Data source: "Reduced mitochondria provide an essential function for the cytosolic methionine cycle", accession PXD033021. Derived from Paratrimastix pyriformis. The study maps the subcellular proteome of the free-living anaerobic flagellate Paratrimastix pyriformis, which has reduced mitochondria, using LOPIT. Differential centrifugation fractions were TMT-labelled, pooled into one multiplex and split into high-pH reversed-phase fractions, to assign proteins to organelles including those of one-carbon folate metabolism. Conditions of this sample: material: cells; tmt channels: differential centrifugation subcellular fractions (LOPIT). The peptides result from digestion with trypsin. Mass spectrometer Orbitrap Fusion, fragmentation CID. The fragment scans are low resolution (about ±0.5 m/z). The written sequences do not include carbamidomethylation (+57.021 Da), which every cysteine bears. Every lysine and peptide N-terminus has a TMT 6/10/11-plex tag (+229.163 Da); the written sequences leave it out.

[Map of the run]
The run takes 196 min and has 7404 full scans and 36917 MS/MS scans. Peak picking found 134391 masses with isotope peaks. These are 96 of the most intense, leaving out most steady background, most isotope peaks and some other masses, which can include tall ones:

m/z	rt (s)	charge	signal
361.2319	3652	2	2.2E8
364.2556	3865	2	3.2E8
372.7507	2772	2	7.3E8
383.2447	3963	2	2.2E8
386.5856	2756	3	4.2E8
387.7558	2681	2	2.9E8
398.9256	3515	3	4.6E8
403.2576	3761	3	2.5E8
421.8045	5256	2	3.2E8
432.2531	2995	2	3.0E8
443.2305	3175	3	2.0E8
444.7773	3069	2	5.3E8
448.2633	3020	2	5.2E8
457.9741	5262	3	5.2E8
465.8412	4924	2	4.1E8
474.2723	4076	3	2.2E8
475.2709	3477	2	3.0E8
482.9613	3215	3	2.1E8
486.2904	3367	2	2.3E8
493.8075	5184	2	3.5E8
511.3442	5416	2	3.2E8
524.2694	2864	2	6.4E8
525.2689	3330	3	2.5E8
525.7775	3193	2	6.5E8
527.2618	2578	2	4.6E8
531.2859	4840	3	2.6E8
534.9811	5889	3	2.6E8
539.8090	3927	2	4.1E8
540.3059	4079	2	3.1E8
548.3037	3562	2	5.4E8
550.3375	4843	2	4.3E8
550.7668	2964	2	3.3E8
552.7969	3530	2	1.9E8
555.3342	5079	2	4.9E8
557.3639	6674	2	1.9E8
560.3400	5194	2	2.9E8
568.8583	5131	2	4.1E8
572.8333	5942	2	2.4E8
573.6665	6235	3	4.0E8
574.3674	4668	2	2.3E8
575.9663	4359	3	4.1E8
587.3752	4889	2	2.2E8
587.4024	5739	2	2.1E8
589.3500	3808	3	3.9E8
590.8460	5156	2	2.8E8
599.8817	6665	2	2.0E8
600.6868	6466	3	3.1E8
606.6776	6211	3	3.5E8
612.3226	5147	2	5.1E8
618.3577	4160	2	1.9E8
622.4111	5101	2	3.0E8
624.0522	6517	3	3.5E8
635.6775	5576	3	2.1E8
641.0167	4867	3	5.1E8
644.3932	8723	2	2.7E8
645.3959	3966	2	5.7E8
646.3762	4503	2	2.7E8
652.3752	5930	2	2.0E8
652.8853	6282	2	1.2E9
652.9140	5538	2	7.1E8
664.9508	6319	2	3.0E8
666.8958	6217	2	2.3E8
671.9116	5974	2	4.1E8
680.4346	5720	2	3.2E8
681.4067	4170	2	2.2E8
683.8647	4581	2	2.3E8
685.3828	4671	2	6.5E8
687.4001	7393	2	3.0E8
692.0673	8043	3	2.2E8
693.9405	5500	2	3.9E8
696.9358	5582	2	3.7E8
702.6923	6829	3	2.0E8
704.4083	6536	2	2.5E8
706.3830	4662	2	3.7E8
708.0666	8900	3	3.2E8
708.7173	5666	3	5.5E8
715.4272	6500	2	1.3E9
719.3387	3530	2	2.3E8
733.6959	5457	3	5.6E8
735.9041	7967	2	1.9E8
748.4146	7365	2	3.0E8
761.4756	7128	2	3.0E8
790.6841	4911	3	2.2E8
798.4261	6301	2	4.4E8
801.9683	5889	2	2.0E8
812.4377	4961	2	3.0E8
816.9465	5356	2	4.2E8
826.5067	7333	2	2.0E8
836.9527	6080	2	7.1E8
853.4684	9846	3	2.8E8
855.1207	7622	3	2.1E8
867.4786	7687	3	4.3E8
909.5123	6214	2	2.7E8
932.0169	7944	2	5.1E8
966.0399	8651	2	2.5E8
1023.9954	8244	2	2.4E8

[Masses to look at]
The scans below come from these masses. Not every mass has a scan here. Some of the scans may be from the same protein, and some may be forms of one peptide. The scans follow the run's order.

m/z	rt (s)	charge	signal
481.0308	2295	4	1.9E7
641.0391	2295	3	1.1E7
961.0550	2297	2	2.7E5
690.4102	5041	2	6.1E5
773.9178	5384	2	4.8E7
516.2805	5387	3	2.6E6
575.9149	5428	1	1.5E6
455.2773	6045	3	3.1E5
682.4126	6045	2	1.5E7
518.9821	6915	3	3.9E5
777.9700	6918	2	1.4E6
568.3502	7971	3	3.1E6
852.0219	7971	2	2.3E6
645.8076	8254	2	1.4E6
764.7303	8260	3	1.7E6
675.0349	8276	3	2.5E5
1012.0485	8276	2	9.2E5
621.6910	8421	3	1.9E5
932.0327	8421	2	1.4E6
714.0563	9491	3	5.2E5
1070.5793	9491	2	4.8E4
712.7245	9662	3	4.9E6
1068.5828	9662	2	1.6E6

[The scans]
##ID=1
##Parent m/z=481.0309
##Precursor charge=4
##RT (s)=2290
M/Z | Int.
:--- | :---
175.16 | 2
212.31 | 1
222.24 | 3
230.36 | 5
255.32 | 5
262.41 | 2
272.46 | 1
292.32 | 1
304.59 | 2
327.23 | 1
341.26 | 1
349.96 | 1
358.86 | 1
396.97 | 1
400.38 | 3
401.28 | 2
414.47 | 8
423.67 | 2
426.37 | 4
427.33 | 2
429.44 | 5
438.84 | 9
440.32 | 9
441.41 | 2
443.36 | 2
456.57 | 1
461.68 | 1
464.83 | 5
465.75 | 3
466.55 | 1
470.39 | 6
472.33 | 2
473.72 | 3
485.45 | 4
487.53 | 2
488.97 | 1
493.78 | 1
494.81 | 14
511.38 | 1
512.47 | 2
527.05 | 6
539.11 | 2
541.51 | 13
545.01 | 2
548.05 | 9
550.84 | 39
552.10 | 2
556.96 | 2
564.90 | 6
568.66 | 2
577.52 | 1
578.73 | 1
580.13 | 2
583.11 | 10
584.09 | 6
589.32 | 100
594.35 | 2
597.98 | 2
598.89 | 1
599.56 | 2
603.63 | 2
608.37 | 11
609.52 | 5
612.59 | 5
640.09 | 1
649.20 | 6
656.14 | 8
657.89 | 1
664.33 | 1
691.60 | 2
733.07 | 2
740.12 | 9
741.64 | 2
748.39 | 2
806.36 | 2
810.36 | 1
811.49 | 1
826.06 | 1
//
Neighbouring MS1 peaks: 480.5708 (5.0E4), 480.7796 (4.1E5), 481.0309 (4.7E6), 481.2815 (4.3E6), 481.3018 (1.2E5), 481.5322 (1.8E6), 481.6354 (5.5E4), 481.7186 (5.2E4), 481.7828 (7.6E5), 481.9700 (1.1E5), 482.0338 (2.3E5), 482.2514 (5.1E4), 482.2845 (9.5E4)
Match: GRPASEEKPAPAPR, high
From: Alpha/beta-glucosidase agdc (PAPYR_7797, A0ABQ8UG69)
Ions assigned: y1 (175.16) | y4 (440.32) | y6 (608.37) | y8(2+) (548.05) | y9(2+) (612.59) | y10(2+) (656.14) | y12(2+) (740.12) | b2(2+) (222.24) | b8(3+) (438.84) | b10(2+) (741.64) | b10(3+) (494.81) | b12(3+) (550.84) | b13(3+) (583.11) | b4-NH3 (594.35) | y4 isotope (441.41) | y6 isotope (609.52)

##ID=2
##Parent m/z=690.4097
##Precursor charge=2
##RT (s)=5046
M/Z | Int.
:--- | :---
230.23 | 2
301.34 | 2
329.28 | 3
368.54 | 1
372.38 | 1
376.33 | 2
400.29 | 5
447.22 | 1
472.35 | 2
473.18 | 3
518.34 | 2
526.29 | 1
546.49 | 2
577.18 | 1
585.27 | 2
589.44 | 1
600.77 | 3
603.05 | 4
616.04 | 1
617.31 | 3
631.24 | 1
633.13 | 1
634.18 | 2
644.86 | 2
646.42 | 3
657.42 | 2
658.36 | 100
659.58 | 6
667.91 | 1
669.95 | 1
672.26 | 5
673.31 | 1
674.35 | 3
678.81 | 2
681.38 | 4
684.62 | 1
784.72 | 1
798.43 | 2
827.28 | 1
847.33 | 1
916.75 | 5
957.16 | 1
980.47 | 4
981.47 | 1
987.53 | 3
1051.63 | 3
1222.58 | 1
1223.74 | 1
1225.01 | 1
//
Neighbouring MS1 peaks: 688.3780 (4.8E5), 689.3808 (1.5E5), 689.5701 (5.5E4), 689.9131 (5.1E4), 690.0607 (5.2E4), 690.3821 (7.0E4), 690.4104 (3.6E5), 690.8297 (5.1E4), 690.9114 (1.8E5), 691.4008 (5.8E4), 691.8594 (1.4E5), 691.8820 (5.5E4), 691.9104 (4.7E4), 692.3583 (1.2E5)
Match: VAPFM(ox)AAAK, fairly high
From: Cytoplasmic protein (PAPYR_130, A0ABQ8UXS9)
Ions assigned: y1 (376.33) | y3 (518.34) | y7 (980.47) | y8 (1051.63) | b1 (329.28) | b2 (400.29) | b8-NH3 (987.53) | a1 (301.34) | prec-H2O(2+) (681.38) | y7 isotope (981.47)

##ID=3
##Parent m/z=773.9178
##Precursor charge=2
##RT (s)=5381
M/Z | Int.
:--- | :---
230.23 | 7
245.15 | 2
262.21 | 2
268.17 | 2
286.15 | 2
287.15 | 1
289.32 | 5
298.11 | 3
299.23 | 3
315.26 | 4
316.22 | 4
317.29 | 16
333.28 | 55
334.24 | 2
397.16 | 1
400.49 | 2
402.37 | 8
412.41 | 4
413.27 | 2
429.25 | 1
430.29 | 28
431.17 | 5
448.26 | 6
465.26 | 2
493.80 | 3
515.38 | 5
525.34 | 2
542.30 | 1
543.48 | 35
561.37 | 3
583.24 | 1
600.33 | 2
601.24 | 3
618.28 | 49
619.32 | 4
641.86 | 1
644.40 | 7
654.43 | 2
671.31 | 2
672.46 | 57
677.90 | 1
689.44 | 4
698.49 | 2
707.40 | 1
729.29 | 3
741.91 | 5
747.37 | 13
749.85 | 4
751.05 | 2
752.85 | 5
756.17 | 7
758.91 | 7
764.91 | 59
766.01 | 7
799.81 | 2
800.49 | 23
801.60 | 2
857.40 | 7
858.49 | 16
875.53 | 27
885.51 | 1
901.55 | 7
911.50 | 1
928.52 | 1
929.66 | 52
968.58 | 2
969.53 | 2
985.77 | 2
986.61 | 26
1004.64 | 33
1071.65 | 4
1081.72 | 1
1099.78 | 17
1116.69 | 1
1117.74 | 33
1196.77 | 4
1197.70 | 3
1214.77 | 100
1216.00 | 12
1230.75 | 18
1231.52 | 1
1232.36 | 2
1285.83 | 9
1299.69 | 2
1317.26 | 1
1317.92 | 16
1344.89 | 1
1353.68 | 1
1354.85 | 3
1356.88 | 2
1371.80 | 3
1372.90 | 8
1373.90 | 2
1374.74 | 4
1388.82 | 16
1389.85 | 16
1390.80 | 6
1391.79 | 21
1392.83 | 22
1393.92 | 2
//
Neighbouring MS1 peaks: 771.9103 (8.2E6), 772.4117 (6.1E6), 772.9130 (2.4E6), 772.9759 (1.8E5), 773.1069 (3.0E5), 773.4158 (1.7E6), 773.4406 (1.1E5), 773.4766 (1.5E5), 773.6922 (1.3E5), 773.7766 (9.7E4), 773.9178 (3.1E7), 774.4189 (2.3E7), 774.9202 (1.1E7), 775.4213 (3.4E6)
Match: SLLEQEGLDASR, high
From: Alpha/beta-glucosidase agdc (PAPYR_7797, A0ABQ8UG69)
Ions assigned: y2 (262.21) | y3 (333.28) | y4 (448.26) | y5 (561.37) | y6 (618.28) | y7 (747.37) | y8 (875.53) | y9 (1004.64) | y10 (1117.74) | y11 (1230.75) | b1 (317.29) | b3 (543.48) | b4 (672.46) | b5 (800.49) | b6 (929.66) | b7 (986.61) | b8 (1099.78) | b9 (1214.77) | b10 (1285.83) | b11 (1372.90) | y3-H2O (315.26) | y8-NH3 (858.49) | b2-H2O (412.41) | b4-H2O (654.43) | b9-H2O (1196.77) | b11-H2O (1354.85) | a1 (289.32) | a2 (402.37) | a3 (515.38) | y4-H2O or b2 (430.29) | prec-H2O(2+) (764.91) | y6 isotope (619.32) | b5 isotope (801.60) | b11 isotope (1373.90)

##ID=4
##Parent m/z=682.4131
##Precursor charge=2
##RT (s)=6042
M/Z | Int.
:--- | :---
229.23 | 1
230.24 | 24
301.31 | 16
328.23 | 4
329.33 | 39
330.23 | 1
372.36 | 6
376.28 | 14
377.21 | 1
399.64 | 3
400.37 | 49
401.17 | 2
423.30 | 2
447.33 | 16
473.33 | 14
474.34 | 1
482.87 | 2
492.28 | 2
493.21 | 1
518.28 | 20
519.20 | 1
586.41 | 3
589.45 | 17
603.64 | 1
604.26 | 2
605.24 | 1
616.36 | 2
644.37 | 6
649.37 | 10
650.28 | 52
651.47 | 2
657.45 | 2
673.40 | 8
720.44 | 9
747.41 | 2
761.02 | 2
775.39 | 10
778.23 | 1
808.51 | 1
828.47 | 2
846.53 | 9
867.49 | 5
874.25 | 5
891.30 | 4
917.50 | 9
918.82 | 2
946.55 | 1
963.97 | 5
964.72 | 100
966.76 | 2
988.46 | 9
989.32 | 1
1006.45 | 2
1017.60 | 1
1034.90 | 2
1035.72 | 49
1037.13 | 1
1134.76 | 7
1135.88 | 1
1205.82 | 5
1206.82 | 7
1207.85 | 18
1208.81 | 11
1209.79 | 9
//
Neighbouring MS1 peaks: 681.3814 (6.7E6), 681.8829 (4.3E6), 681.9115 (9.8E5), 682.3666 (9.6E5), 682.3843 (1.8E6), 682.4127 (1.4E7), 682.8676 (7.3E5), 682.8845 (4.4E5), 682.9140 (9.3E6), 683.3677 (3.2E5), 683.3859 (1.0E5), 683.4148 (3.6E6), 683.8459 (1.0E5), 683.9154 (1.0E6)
Against scan 2, the neutral mass is about 15.99 Da lighter. Shared peaks include scan 2's b1, b2, y1 and y3. Shifted by that mass: scan 2's y7 to 964.72, y8 to 1035.72.
Match: VAPFMAAAK, high
From: Cytoplasmic protein (PAPYR_130, A0ABQ8UXS9)
Ions assigned: y1 (376.28) | y2 (447.33) | y3 (518.28) | y4 (589.45) | y5 (720.44) | y6 (867.49) | y7 (964.72) | y8 (1035.72) | b1 (329.33) | b2 (400.37) | b4 (644.37) | b5 (775.39) | b6 (846.53) | b7 (917.50) | b8 (988.46) | b6-H2O (828.47) | a1 (301.31) | a2 (372.36) | prec-H2O(2+) (673.40) | y1 isotope (377.21) | b2 isotope (401.17) | y3 isotope (519.20) | b8 isotope (989.32)

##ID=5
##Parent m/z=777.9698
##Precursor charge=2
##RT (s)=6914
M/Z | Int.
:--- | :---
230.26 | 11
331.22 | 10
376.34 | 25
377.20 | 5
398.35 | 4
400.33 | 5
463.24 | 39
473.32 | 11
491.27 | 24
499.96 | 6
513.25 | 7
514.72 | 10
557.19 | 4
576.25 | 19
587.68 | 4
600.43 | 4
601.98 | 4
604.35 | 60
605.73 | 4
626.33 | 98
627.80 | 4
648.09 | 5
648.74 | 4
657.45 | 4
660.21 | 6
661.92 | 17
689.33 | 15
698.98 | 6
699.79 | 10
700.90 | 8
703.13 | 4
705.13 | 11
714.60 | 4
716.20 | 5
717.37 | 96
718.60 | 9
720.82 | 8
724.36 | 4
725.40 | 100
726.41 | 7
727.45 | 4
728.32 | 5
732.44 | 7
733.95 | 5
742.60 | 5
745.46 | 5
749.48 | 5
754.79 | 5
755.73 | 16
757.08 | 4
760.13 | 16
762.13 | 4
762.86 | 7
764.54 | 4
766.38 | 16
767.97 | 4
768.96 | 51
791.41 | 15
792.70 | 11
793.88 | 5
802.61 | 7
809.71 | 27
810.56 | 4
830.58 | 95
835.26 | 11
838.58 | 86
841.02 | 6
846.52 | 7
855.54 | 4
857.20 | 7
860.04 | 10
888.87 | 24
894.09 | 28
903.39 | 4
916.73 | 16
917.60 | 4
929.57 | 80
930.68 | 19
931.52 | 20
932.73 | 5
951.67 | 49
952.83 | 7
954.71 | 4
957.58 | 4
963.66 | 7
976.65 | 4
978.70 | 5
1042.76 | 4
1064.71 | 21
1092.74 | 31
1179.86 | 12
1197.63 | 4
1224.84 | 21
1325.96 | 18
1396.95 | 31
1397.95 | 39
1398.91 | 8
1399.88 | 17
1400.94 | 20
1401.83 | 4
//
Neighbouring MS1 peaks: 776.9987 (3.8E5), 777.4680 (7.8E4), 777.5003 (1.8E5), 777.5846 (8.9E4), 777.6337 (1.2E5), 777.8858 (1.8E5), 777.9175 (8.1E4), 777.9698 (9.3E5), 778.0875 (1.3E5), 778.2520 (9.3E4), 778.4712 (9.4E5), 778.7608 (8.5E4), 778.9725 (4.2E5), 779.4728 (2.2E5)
Match: TCLLIVYSK, high
From: Rho-related protein racB (PAPYR_7074, A0ABQ8UFD9)
Ions assigned: y1 (376.34) | y3 (626.33) | y4 (725.40) | y5 (838.58) | y6 (951.67) | y7 (1064.71) | y8 (1224.84) | b1 (331.22) | b2 (491.27) | b3 (604.35) | b4 (717.37) | b5 (830.58) | b6 (929.57) | b7 (1092.74) | b8 (1179.86) | b2-H2O (473.32) | a3 (576.25) | y2 or a2 (463.24) | prec-H2O(2+) (768.96) | y1 isotope (377.20) | y4 isotope (726.41) | b6 isotope (930.68) | y6 isotope (952.83)

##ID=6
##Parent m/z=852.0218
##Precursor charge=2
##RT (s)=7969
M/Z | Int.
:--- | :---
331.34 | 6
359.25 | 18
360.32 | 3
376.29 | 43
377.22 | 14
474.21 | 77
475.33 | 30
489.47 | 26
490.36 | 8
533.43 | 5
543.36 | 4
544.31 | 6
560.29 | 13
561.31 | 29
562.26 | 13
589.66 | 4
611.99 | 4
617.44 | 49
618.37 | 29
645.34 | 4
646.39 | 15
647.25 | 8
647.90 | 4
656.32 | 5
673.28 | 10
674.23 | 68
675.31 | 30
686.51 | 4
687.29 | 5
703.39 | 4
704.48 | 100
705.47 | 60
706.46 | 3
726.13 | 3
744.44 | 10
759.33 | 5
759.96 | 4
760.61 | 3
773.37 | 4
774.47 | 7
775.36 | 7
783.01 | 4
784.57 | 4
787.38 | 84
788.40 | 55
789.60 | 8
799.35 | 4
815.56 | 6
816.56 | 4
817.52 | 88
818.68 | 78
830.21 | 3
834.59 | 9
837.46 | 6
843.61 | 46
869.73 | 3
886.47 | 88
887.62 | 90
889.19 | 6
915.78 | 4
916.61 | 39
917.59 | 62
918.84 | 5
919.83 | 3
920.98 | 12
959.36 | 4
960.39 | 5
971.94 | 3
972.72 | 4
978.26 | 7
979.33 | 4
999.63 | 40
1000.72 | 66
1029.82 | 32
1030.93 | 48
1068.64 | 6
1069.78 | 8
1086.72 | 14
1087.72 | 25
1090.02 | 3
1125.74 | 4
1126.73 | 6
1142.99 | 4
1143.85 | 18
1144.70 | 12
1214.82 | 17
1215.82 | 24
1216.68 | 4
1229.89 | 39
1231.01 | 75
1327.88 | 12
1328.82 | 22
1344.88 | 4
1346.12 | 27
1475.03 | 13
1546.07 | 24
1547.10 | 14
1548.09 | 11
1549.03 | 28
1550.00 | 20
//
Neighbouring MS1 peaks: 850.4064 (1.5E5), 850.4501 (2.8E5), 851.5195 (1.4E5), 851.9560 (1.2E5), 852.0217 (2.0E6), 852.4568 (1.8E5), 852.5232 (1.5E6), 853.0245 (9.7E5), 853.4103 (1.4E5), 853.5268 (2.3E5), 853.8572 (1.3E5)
Match: EDSLLVISGALK, high
From: Alpha/beta-glucosidase agdc (PAPYR_7797, A0ABQ8UG69)
Ions assigned: y1 (376.29) | y2 (489.47) | y3 (560.29) | y4 (617.44) | y5 (704.48) | y6 (817.52) | y7 (916.61) | y8 (1029.82) | y10 (1229.89) | y11 (1344.88) | b1 (359.25) | b2 (474.21) | b3 (561.31) | b4 (674.23) | b5 (787.38) | b6 (886.47) | b7 (999.63) | b8 (1086.72) | b10 (1214.82) | y5-H2O (686.51) | b4-H2O (656.32) | b8-H2O (1068.64) | a1 (331.34) | a3 (533.43) | a4 (646.39) | b11 or y11-NH3 (1327.88) | b1 isotope (360.32) | y1 isotope (377.22) | b2 isotope (475.33) | y2 isotope (490.36) | b3 isotope (562.26) | b4 isotope (675.31) | y5 isotope (705.47) | b5 isotope (788.40)

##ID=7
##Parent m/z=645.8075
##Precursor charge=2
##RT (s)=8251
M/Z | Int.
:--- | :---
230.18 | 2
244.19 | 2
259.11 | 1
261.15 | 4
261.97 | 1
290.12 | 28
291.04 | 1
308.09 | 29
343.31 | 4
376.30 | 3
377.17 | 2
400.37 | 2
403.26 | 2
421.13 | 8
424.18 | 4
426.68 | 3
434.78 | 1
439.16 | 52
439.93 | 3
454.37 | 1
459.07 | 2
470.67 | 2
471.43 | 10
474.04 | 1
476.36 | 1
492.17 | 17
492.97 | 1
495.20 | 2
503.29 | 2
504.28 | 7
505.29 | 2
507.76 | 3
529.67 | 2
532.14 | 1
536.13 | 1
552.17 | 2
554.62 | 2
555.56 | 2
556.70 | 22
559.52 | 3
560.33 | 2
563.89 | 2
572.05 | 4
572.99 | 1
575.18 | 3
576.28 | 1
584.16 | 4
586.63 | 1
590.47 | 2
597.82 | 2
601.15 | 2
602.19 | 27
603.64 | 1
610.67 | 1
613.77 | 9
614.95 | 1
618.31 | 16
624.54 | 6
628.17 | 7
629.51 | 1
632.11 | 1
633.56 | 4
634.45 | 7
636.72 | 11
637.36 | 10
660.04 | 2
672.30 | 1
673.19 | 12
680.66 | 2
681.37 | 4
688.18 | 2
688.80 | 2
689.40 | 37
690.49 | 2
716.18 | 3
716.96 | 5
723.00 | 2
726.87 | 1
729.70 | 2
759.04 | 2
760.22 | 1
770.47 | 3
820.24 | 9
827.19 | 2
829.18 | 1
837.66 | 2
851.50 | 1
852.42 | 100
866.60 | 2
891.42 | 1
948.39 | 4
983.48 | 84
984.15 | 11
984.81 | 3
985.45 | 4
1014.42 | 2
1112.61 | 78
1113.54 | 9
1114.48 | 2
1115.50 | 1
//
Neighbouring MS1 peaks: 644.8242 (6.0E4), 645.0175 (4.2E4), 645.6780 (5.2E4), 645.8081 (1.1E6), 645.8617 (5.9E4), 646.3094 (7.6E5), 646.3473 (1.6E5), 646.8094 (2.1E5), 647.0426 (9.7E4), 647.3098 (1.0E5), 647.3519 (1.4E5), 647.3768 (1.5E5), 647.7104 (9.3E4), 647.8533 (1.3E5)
Match: IGAFAYMEC, high
From: Rho-related protein racB (PAPYR_7074, A0ABQ8UFD9)
Ions assigned: y2 (308.09) | y3 (439.16) | y4 (602.19) | y5 (673.19) | y6 (820.24) | y8 (948.39) | b1 (343.31) | b2 (400.37) | b3 (471.43) | b4 (618.31) | b5 (689.40) | b6 (852.42) | b7 (983.48) | b8 (1112.61) | y2-H2O (290.12) | y3-H2O (421.13) | y4-H2O (584.16) | prec-H2O(2+) (636.72) | b5 isotope (690.49) | b8 isotope (1113.54)

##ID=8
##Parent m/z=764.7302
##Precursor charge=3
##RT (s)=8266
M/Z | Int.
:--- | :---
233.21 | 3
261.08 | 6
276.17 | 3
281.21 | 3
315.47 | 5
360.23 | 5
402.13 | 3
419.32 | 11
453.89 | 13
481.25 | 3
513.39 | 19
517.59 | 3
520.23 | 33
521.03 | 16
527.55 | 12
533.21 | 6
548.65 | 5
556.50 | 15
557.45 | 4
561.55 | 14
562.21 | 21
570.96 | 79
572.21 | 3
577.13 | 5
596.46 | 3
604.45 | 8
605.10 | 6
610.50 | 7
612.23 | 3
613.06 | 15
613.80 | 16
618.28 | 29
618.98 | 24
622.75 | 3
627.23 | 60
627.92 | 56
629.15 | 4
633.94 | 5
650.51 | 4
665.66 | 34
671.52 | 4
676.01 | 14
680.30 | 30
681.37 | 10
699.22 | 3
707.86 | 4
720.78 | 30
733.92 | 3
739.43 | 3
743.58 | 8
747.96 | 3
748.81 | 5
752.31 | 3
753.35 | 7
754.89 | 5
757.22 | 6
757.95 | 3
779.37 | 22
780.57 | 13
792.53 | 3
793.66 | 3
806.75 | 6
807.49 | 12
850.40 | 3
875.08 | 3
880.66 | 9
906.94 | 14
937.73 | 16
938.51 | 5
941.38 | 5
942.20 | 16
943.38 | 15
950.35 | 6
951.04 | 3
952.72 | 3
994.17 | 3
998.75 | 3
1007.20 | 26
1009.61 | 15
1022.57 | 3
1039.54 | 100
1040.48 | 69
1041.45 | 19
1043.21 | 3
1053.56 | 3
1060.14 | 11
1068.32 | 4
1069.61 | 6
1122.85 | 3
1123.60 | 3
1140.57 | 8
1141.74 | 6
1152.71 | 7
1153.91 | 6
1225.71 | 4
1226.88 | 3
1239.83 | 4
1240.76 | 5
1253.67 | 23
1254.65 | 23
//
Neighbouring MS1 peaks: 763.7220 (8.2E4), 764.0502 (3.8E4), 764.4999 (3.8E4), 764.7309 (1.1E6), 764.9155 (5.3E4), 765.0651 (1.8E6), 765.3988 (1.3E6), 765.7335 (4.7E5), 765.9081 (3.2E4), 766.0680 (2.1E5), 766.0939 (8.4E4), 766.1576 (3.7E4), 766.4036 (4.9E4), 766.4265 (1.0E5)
Match: RNEYNFSLPYVFNPFR, high
From: Alpha/beta-glucosidase agdc (PAPYR_7797, A0ABQ8UG69)
Ions assigned: y3 (419.32) | y4 (533.21) | y5 (680.30) | y6 (779.37) | y8 (1039.54) | y8(2+) (520.23) | y9 (1152.71) | b5(2+) (453.89) | b6 (1053.56) | b6(2+) (527.55) | b7 (1140.57) | b7(2+) (570.96) | b8 (1253.67) | b8(2+) (627.23) | b9(2+) (676.01) | b12(2+) (880.66) | b13(2+) (937.73) | y3-NH3 (402.13) | b8-H2O(2+) (618.28) | y5 isotope (681.37) | y6 isotope (780.57) | y8 isotope (1040.48) | b7 isotope (1141.74)

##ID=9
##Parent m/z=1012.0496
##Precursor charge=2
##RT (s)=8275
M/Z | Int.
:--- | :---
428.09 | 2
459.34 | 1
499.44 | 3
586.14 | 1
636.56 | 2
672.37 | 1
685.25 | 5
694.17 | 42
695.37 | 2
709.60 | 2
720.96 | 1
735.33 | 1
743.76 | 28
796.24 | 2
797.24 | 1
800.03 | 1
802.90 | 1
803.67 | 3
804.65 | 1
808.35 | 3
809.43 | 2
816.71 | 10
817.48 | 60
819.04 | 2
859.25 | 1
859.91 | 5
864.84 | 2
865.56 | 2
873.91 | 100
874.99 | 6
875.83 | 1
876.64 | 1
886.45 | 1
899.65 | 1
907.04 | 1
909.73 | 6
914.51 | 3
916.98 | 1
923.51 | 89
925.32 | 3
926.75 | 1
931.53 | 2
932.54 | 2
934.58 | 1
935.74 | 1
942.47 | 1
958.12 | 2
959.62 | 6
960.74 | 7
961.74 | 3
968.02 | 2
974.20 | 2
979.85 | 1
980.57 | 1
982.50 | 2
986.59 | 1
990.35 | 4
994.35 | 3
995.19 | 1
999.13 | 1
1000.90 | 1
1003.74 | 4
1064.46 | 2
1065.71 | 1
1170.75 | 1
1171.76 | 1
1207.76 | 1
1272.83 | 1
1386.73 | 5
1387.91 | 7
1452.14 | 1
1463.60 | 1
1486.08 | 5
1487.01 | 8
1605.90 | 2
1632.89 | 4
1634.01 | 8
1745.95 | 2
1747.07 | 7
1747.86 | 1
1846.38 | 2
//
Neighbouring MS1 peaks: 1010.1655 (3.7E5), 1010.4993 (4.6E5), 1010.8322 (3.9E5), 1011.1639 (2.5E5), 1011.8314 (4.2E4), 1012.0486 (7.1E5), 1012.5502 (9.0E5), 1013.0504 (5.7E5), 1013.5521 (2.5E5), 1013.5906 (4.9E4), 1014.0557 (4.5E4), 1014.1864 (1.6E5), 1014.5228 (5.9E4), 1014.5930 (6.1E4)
Match: LRPLSYPNTDVFLVC, high
From: Rho-related protein racB (PAPYR_7074, A0ABQ8UFD9)
Ions assigned: y9 (1064.46) | b2 (499.44) | b6 (959.62) | b10 (1386.73) | b10(2+) (694.17) | b11 (1486.08) | b11(2+) (743.76) | b12 (1632.89) | b12(2+) (816.71) | b13(2+) (873.91) | b14(2+) (923.51)

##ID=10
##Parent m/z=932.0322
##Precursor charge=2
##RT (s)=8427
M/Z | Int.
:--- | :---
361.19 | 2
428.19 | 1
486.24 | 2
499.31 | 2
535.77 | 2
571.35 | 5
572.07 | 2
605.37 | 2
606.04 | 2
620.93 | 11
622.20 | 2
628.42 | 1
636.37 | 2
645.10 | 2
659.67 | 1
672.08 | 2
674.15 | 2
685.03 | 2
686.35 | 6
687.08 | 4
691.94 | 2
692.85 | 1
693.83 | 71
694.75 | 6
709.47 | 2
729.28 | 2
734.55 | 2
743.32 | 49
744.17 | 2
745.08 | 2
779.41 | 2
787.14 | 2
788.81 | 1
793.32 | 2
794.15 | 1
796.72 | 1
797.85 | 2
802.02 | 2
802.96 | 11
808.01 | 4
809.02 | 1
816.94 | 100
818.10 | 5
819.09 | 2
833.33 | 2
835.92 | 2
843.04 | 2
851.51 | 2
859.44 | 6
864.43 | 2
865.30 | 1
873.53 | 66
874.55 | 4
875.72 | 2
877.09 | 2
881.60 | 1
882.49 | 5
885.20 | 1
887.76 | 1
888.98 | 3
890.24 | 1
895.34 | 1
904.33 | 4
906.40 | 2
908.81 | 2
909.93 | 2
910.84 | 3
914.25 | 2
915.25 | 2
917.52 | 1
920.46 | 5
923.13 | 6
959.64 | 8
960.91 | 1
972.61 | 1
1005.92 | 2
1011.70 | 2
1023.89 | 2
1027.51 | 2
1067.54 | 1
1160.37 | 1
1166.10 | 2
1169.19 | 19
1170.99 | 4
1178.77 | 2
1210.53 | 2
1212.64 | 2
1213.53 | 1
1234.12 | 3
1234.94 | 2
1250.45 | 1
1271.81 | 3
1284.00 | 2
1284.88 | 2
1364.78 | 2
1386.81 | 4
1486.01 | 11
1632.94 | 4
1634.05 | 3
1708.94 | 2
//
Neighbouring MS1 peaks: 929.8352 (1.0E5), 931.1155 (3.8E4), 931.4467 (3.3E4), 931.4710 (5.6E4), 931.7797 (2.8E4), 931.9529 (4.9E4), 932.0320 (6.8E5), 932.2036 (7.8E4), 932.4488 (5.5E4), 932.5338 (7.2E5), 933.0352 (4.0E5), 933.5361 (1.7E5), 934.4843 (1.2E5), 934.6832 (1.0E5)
Compared with scan 9, this peptide measures about 160.03 Da lighter. Shared peaks include scan 9's b6, b10, b11, b11(2+), b12, b12(2+) and b13(2+). Moved by the same mass: scan 9's y9 to 904.33 (y8 here).
Match: LRPLSYPNTDVFLV, high
From: Rho-related protein racB (PAPYR_7074, A0ABQ8UFD9)
Ions assigned: y8 (904.33) | b6 (959.64) | b9 (1271.81) | b10 (1386.81) | b11 (1486.01) | b11(2+) (743.32) | b12 (1632.94) | b12(2+) (816.94) | b13(2+) (873.53) | b10(2+) or y6 (693.83) | prec-H2O(2+) (923.13) | b12 isotope (1634.05)

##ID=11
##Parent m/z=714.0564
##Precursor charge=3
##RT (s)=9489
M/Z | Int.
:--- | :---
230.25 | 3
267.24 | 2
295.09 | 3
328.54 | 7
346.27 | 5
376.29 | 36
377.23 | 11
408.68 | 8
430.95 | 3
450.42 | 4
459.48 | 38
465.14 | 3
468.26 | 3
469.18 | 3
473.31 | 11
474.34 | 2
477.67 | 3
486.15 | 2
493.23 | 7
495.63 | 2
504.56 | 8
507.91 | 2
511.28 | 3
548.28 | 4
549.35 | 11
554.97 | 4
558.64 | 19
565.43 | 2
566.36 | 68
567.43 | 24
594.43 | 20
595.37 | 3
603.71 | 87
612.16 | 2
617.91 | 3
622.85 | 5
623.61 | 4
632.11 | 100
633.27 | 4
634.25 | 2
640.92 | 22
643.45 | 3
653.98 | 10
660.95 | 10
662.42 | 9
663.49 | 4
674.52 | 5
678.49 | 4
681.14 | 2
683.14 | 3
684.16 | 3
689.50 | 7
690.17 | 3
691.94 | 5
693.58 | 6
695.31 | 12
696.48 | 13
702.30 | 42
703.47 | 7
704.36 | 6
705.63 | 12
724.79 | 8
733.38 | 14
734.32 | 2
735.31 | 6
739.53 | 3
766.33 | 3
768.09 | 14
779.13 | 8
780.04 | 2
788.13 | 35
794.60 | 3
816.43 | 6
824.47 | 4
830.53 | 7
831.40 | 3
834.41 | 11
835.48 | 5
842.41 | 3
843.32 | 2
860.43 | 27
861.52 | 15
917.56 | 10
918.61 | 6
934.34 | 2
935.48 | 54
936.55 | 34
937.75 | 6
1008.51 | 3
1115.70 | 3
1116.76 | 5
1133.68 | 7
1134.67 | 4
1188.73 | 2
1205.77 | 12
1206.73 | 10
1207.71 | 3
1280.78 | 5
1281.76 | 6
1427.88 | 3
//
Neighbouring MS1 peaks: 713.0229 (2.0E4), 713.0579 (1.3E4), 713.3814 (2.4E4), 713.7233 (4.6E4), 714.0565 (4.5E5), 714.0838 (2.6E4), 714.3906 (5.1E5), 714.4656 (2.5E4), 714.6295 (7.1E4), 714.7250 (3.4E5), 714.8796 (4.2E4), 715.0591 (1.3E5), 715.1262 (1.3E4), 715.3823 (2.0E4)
Match: FVGEATTPTFFFW(kyn)K, fairly high
From: Cytoplasmic protein (PAPYR_130, A0ABQ8UXS9)
Ions assigned: y1 (376.29) | y2 (566.36) | y4 (860.43) | y7 (1205.77) | y7(2+) (603.71) | y8(2+) (653.98) | b4 (662.42) | b5 (733.38) | b6 (834.41) | b7 (935.48) | b7(2+) (468.26) | b9 (1133.68) | b10 (1280.78) | b10(2+) (640.92) | b12(2+) (788.13) | y2-H2O (548.28) | y2-NH3 (549.35) | y7-H2O(2+) (594.43) | b6-H2O (816.43) | b7-H2O (917.56) | b7-H2O(2+) (459.48) | b10-H2O(2+) (632.11) | b11-H2O(2+) (705.63) | b12-H2O(2+) (779.13) | y9-H2O(2+) or y3-H2O (695.31) | b4 isotope (663.49) | b5 isotope (734.32) | b6 isotope (835.48) | y4 isotope (861.52) | b7-H2O isotope (918.61) | b7 isotope (936.55) | b9 isotope (1134.67) | y7 isotope (1206.73)

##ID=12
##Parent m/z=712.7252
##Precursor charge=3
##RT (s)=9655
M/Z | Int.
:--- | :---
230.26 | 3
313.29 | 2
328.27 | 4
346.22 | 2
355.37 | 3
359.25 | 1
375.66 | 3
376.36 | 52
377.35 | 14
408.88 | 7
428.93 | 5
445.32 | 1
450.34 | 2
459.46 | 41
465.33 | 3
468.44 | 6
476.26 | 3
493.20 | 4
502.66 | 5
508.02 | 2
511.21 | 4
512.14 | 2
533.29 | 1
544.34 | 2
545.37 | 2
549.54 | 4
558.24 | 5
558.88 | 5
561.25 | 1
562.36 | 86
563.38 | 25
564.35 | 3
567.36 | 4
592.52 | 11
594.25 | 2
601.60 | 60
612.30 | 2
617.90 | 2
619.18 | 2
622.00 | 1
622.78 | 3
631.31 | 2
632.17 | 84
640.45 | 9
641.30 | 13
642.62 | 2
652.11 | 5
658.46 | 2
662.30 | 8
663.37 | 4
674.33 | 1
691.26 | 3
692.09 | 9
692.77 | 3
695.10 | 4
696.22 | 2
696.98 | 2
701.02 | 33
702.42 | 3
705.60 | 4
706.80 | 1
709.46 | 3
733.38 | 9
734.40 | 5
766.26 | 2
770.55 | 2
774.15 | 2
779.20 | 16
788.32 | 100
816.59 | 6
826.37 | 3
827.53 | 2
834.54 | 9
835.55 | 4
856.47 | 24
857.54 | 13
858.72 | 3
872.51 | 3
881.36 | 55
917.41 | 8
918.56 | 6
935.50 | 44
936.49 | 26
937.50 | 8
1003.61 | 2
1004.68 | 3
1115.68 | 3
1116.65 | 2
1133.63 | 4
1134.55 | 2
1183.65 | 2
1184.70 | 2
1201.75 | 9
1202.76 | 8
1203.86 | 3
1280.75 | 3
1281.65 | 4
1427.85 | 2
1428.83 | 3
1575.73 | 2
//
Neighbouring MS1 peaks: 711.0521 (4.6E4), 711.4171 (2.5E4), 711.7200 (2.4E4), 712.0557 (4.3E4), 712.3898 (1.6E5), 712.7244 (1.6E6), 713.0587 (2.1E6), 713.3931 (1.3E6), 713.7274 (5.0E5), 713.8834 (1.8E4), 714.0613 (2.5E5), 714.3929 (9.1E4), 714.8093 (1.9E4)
Relative to scan 11, this peptide measures about 3.99 Da lighter. Recurring here: scan 11's b6, b7, b7(2+), b9, b10, b10(2+), b12(2+) and y1. Shifted by that mass, divided by the ion's charge: scan 11's y2 to 562.36, y4 to 856.47, y7 to 1201.75, y7(2+) to 601.60, y8(2+) to 652.11.
Match: FVGEATTPTFFFWK, high
From: Cytoplasmic protein (PAPYR_130, A0ABQ8UXS9)
Ions assigned: y1 (376.36) | y2 (562.36) | y3 (709.46) | y3(2+) (355.37) | y4 (856.47) | y4(2+) (428.93) | y5 (1003.61) | y7 (1201.75) | y7(2+) (601.60) | y8(2+) (652.11) | y9(2+) (702.42) | b2 (476.26) | b4 (662.30) | b5 (733.38) | b6 (834.54) | b7 (935.50) | b7(2+) (468.44) | b9 (1133.63) | b9(2+) (567.36) | b10 (1280.75) | b10(2+) (641.30) | b11 (1427.85) | b12(2+) (788.32) | b13(2+) (881.36) | y7-H2O(2+) (592.52) | b7-H2O(2+) (459.46) | b9-H2O (1115.68) | b10-H2O(2+) (632.17) | b12-H2O(2+) (779.20) | y2 isotope (563.38) | b4 isotope (663.37) | b5 isotope (734.40) | b6 isotope (835.55) | y4 isotope (857.54) | b7 isotope (936.49) | b9-H2O isotope (1116.65) | b9 isotope (1134.55) | y7 isotope (1202.76)

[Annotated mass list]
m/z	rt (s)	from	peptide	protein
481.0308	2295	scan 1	GRPASEEKPAPAPR	Alpha/beta-glucosidase agdc (A0ABQ8UG69)
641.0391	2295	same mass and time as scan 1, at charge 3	GRPASEEKPAPAPR	Alpha/beta-glucosidase agdc (A0ABQ8UG69)
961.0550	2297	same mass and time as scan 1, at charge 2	GRPASEEKPAPAPR	Alpha/beta-glucosidase agdc (A0ABQ8UG69)
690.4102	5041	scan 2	VAPFM(ox)AAAK	Cytoplasmic protein (A0ABQ8UXS9)
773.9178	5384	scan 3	SLLEQEGLDASR	Alpha/beta-glucosidase agdc (A0ABQ8UG69)
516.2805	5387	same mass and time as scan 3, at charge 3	SLLEQEGLDASR	Alpha/beta-glucosidase agdc (A0ABQ8UG69)
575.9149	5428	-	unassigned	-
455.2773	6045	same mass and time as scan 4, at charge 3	VAPFMAAAK	Cytoplasmic protein (A0ABQ8UXS9)
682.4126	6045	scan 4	VAPFMAAAK	Cytoplasmic protein (A0ABQ8UXS9)
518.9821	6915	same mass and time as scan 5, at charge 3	TCLLIVYSK	Rho-related protein racB (A0ABQ8UFD9)
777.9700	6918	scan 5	TCLLIVYSK	Rho-related protein racB (A0ABQ8UFD9)
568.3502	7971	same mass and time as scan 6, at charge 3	EDSLLVISGALK	Alpha/beta-glucosidase agdc (A0ABQ8UG69)
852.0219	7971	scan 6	EDSLLVISGALK	Alpha/beta-glucosidase agdc (A0ABQ8UG69)
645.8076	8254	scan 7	IGAFAYMEC	Rho-related protein racB (A0ABQ8UFD9)
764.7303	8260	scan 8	RNEYNFSLPYVFNPFR	Alpha/beta-glucosidase agdc (A0ABQ8UG69)
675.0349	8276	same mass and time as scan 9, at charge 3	LRPLSYPNTDVFLVC	Rho-related protein racB (A0ABQ8UFD9)
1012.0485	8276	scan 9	LRPLSYPNTDVFLVC	Rho-related protein racB (A0ABQ8UFD9)
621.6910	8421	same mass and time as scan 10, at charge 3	LRPLSYPNTDVFLV	Rho-related protein racB (A0ABQ8UFD9)
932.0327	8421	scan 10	LRPLSYPNTDVFLV	Rho-related protein racB (A0ABQ8UFD9)
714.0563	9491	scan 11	FVGEATTPTFFFW(kyn)K	Cytoplasmic protein (A0ABQ8UXS9)
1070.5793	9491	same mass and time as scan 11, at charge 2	FVGEATTPTFFFW(kyn)K	Cytoplasmic protein (A0ABQ8UXS9)
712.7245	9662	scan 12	FVGEATTPTFFFWK	Cytoplasmic protein (A0ABQ8UXS9)
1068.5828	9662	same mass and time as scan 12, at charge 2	FVGEATTPTFFFWK	Cytoplasmic protein (A0ABQ8UXS9)

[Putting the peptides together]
- Scans 1, 3, 6 and 8: 4 peptides of Alpha/beta-glucosidase agdc (PAPYR_7797, A0ABQ8UG69). These scans cover residues 34-47, 235-250, 259-270 and 300-311 of its 619 residues.
- Scans 2, 4, 11 and 12: 2 peptides of Cytoplasmic protein (PAPYR_130, A0ABQ8UXS9). These scans cover residues 103-111 and 143-156 of its 164 residues.
- Scans 5, 7, 9 and 10: 4 peptides of Rho-related protein racB (PAPYR_7074, A0ABQ8UFD9). These scans cover residues 20-28, 70-84 and 139-147 of its 181 residues.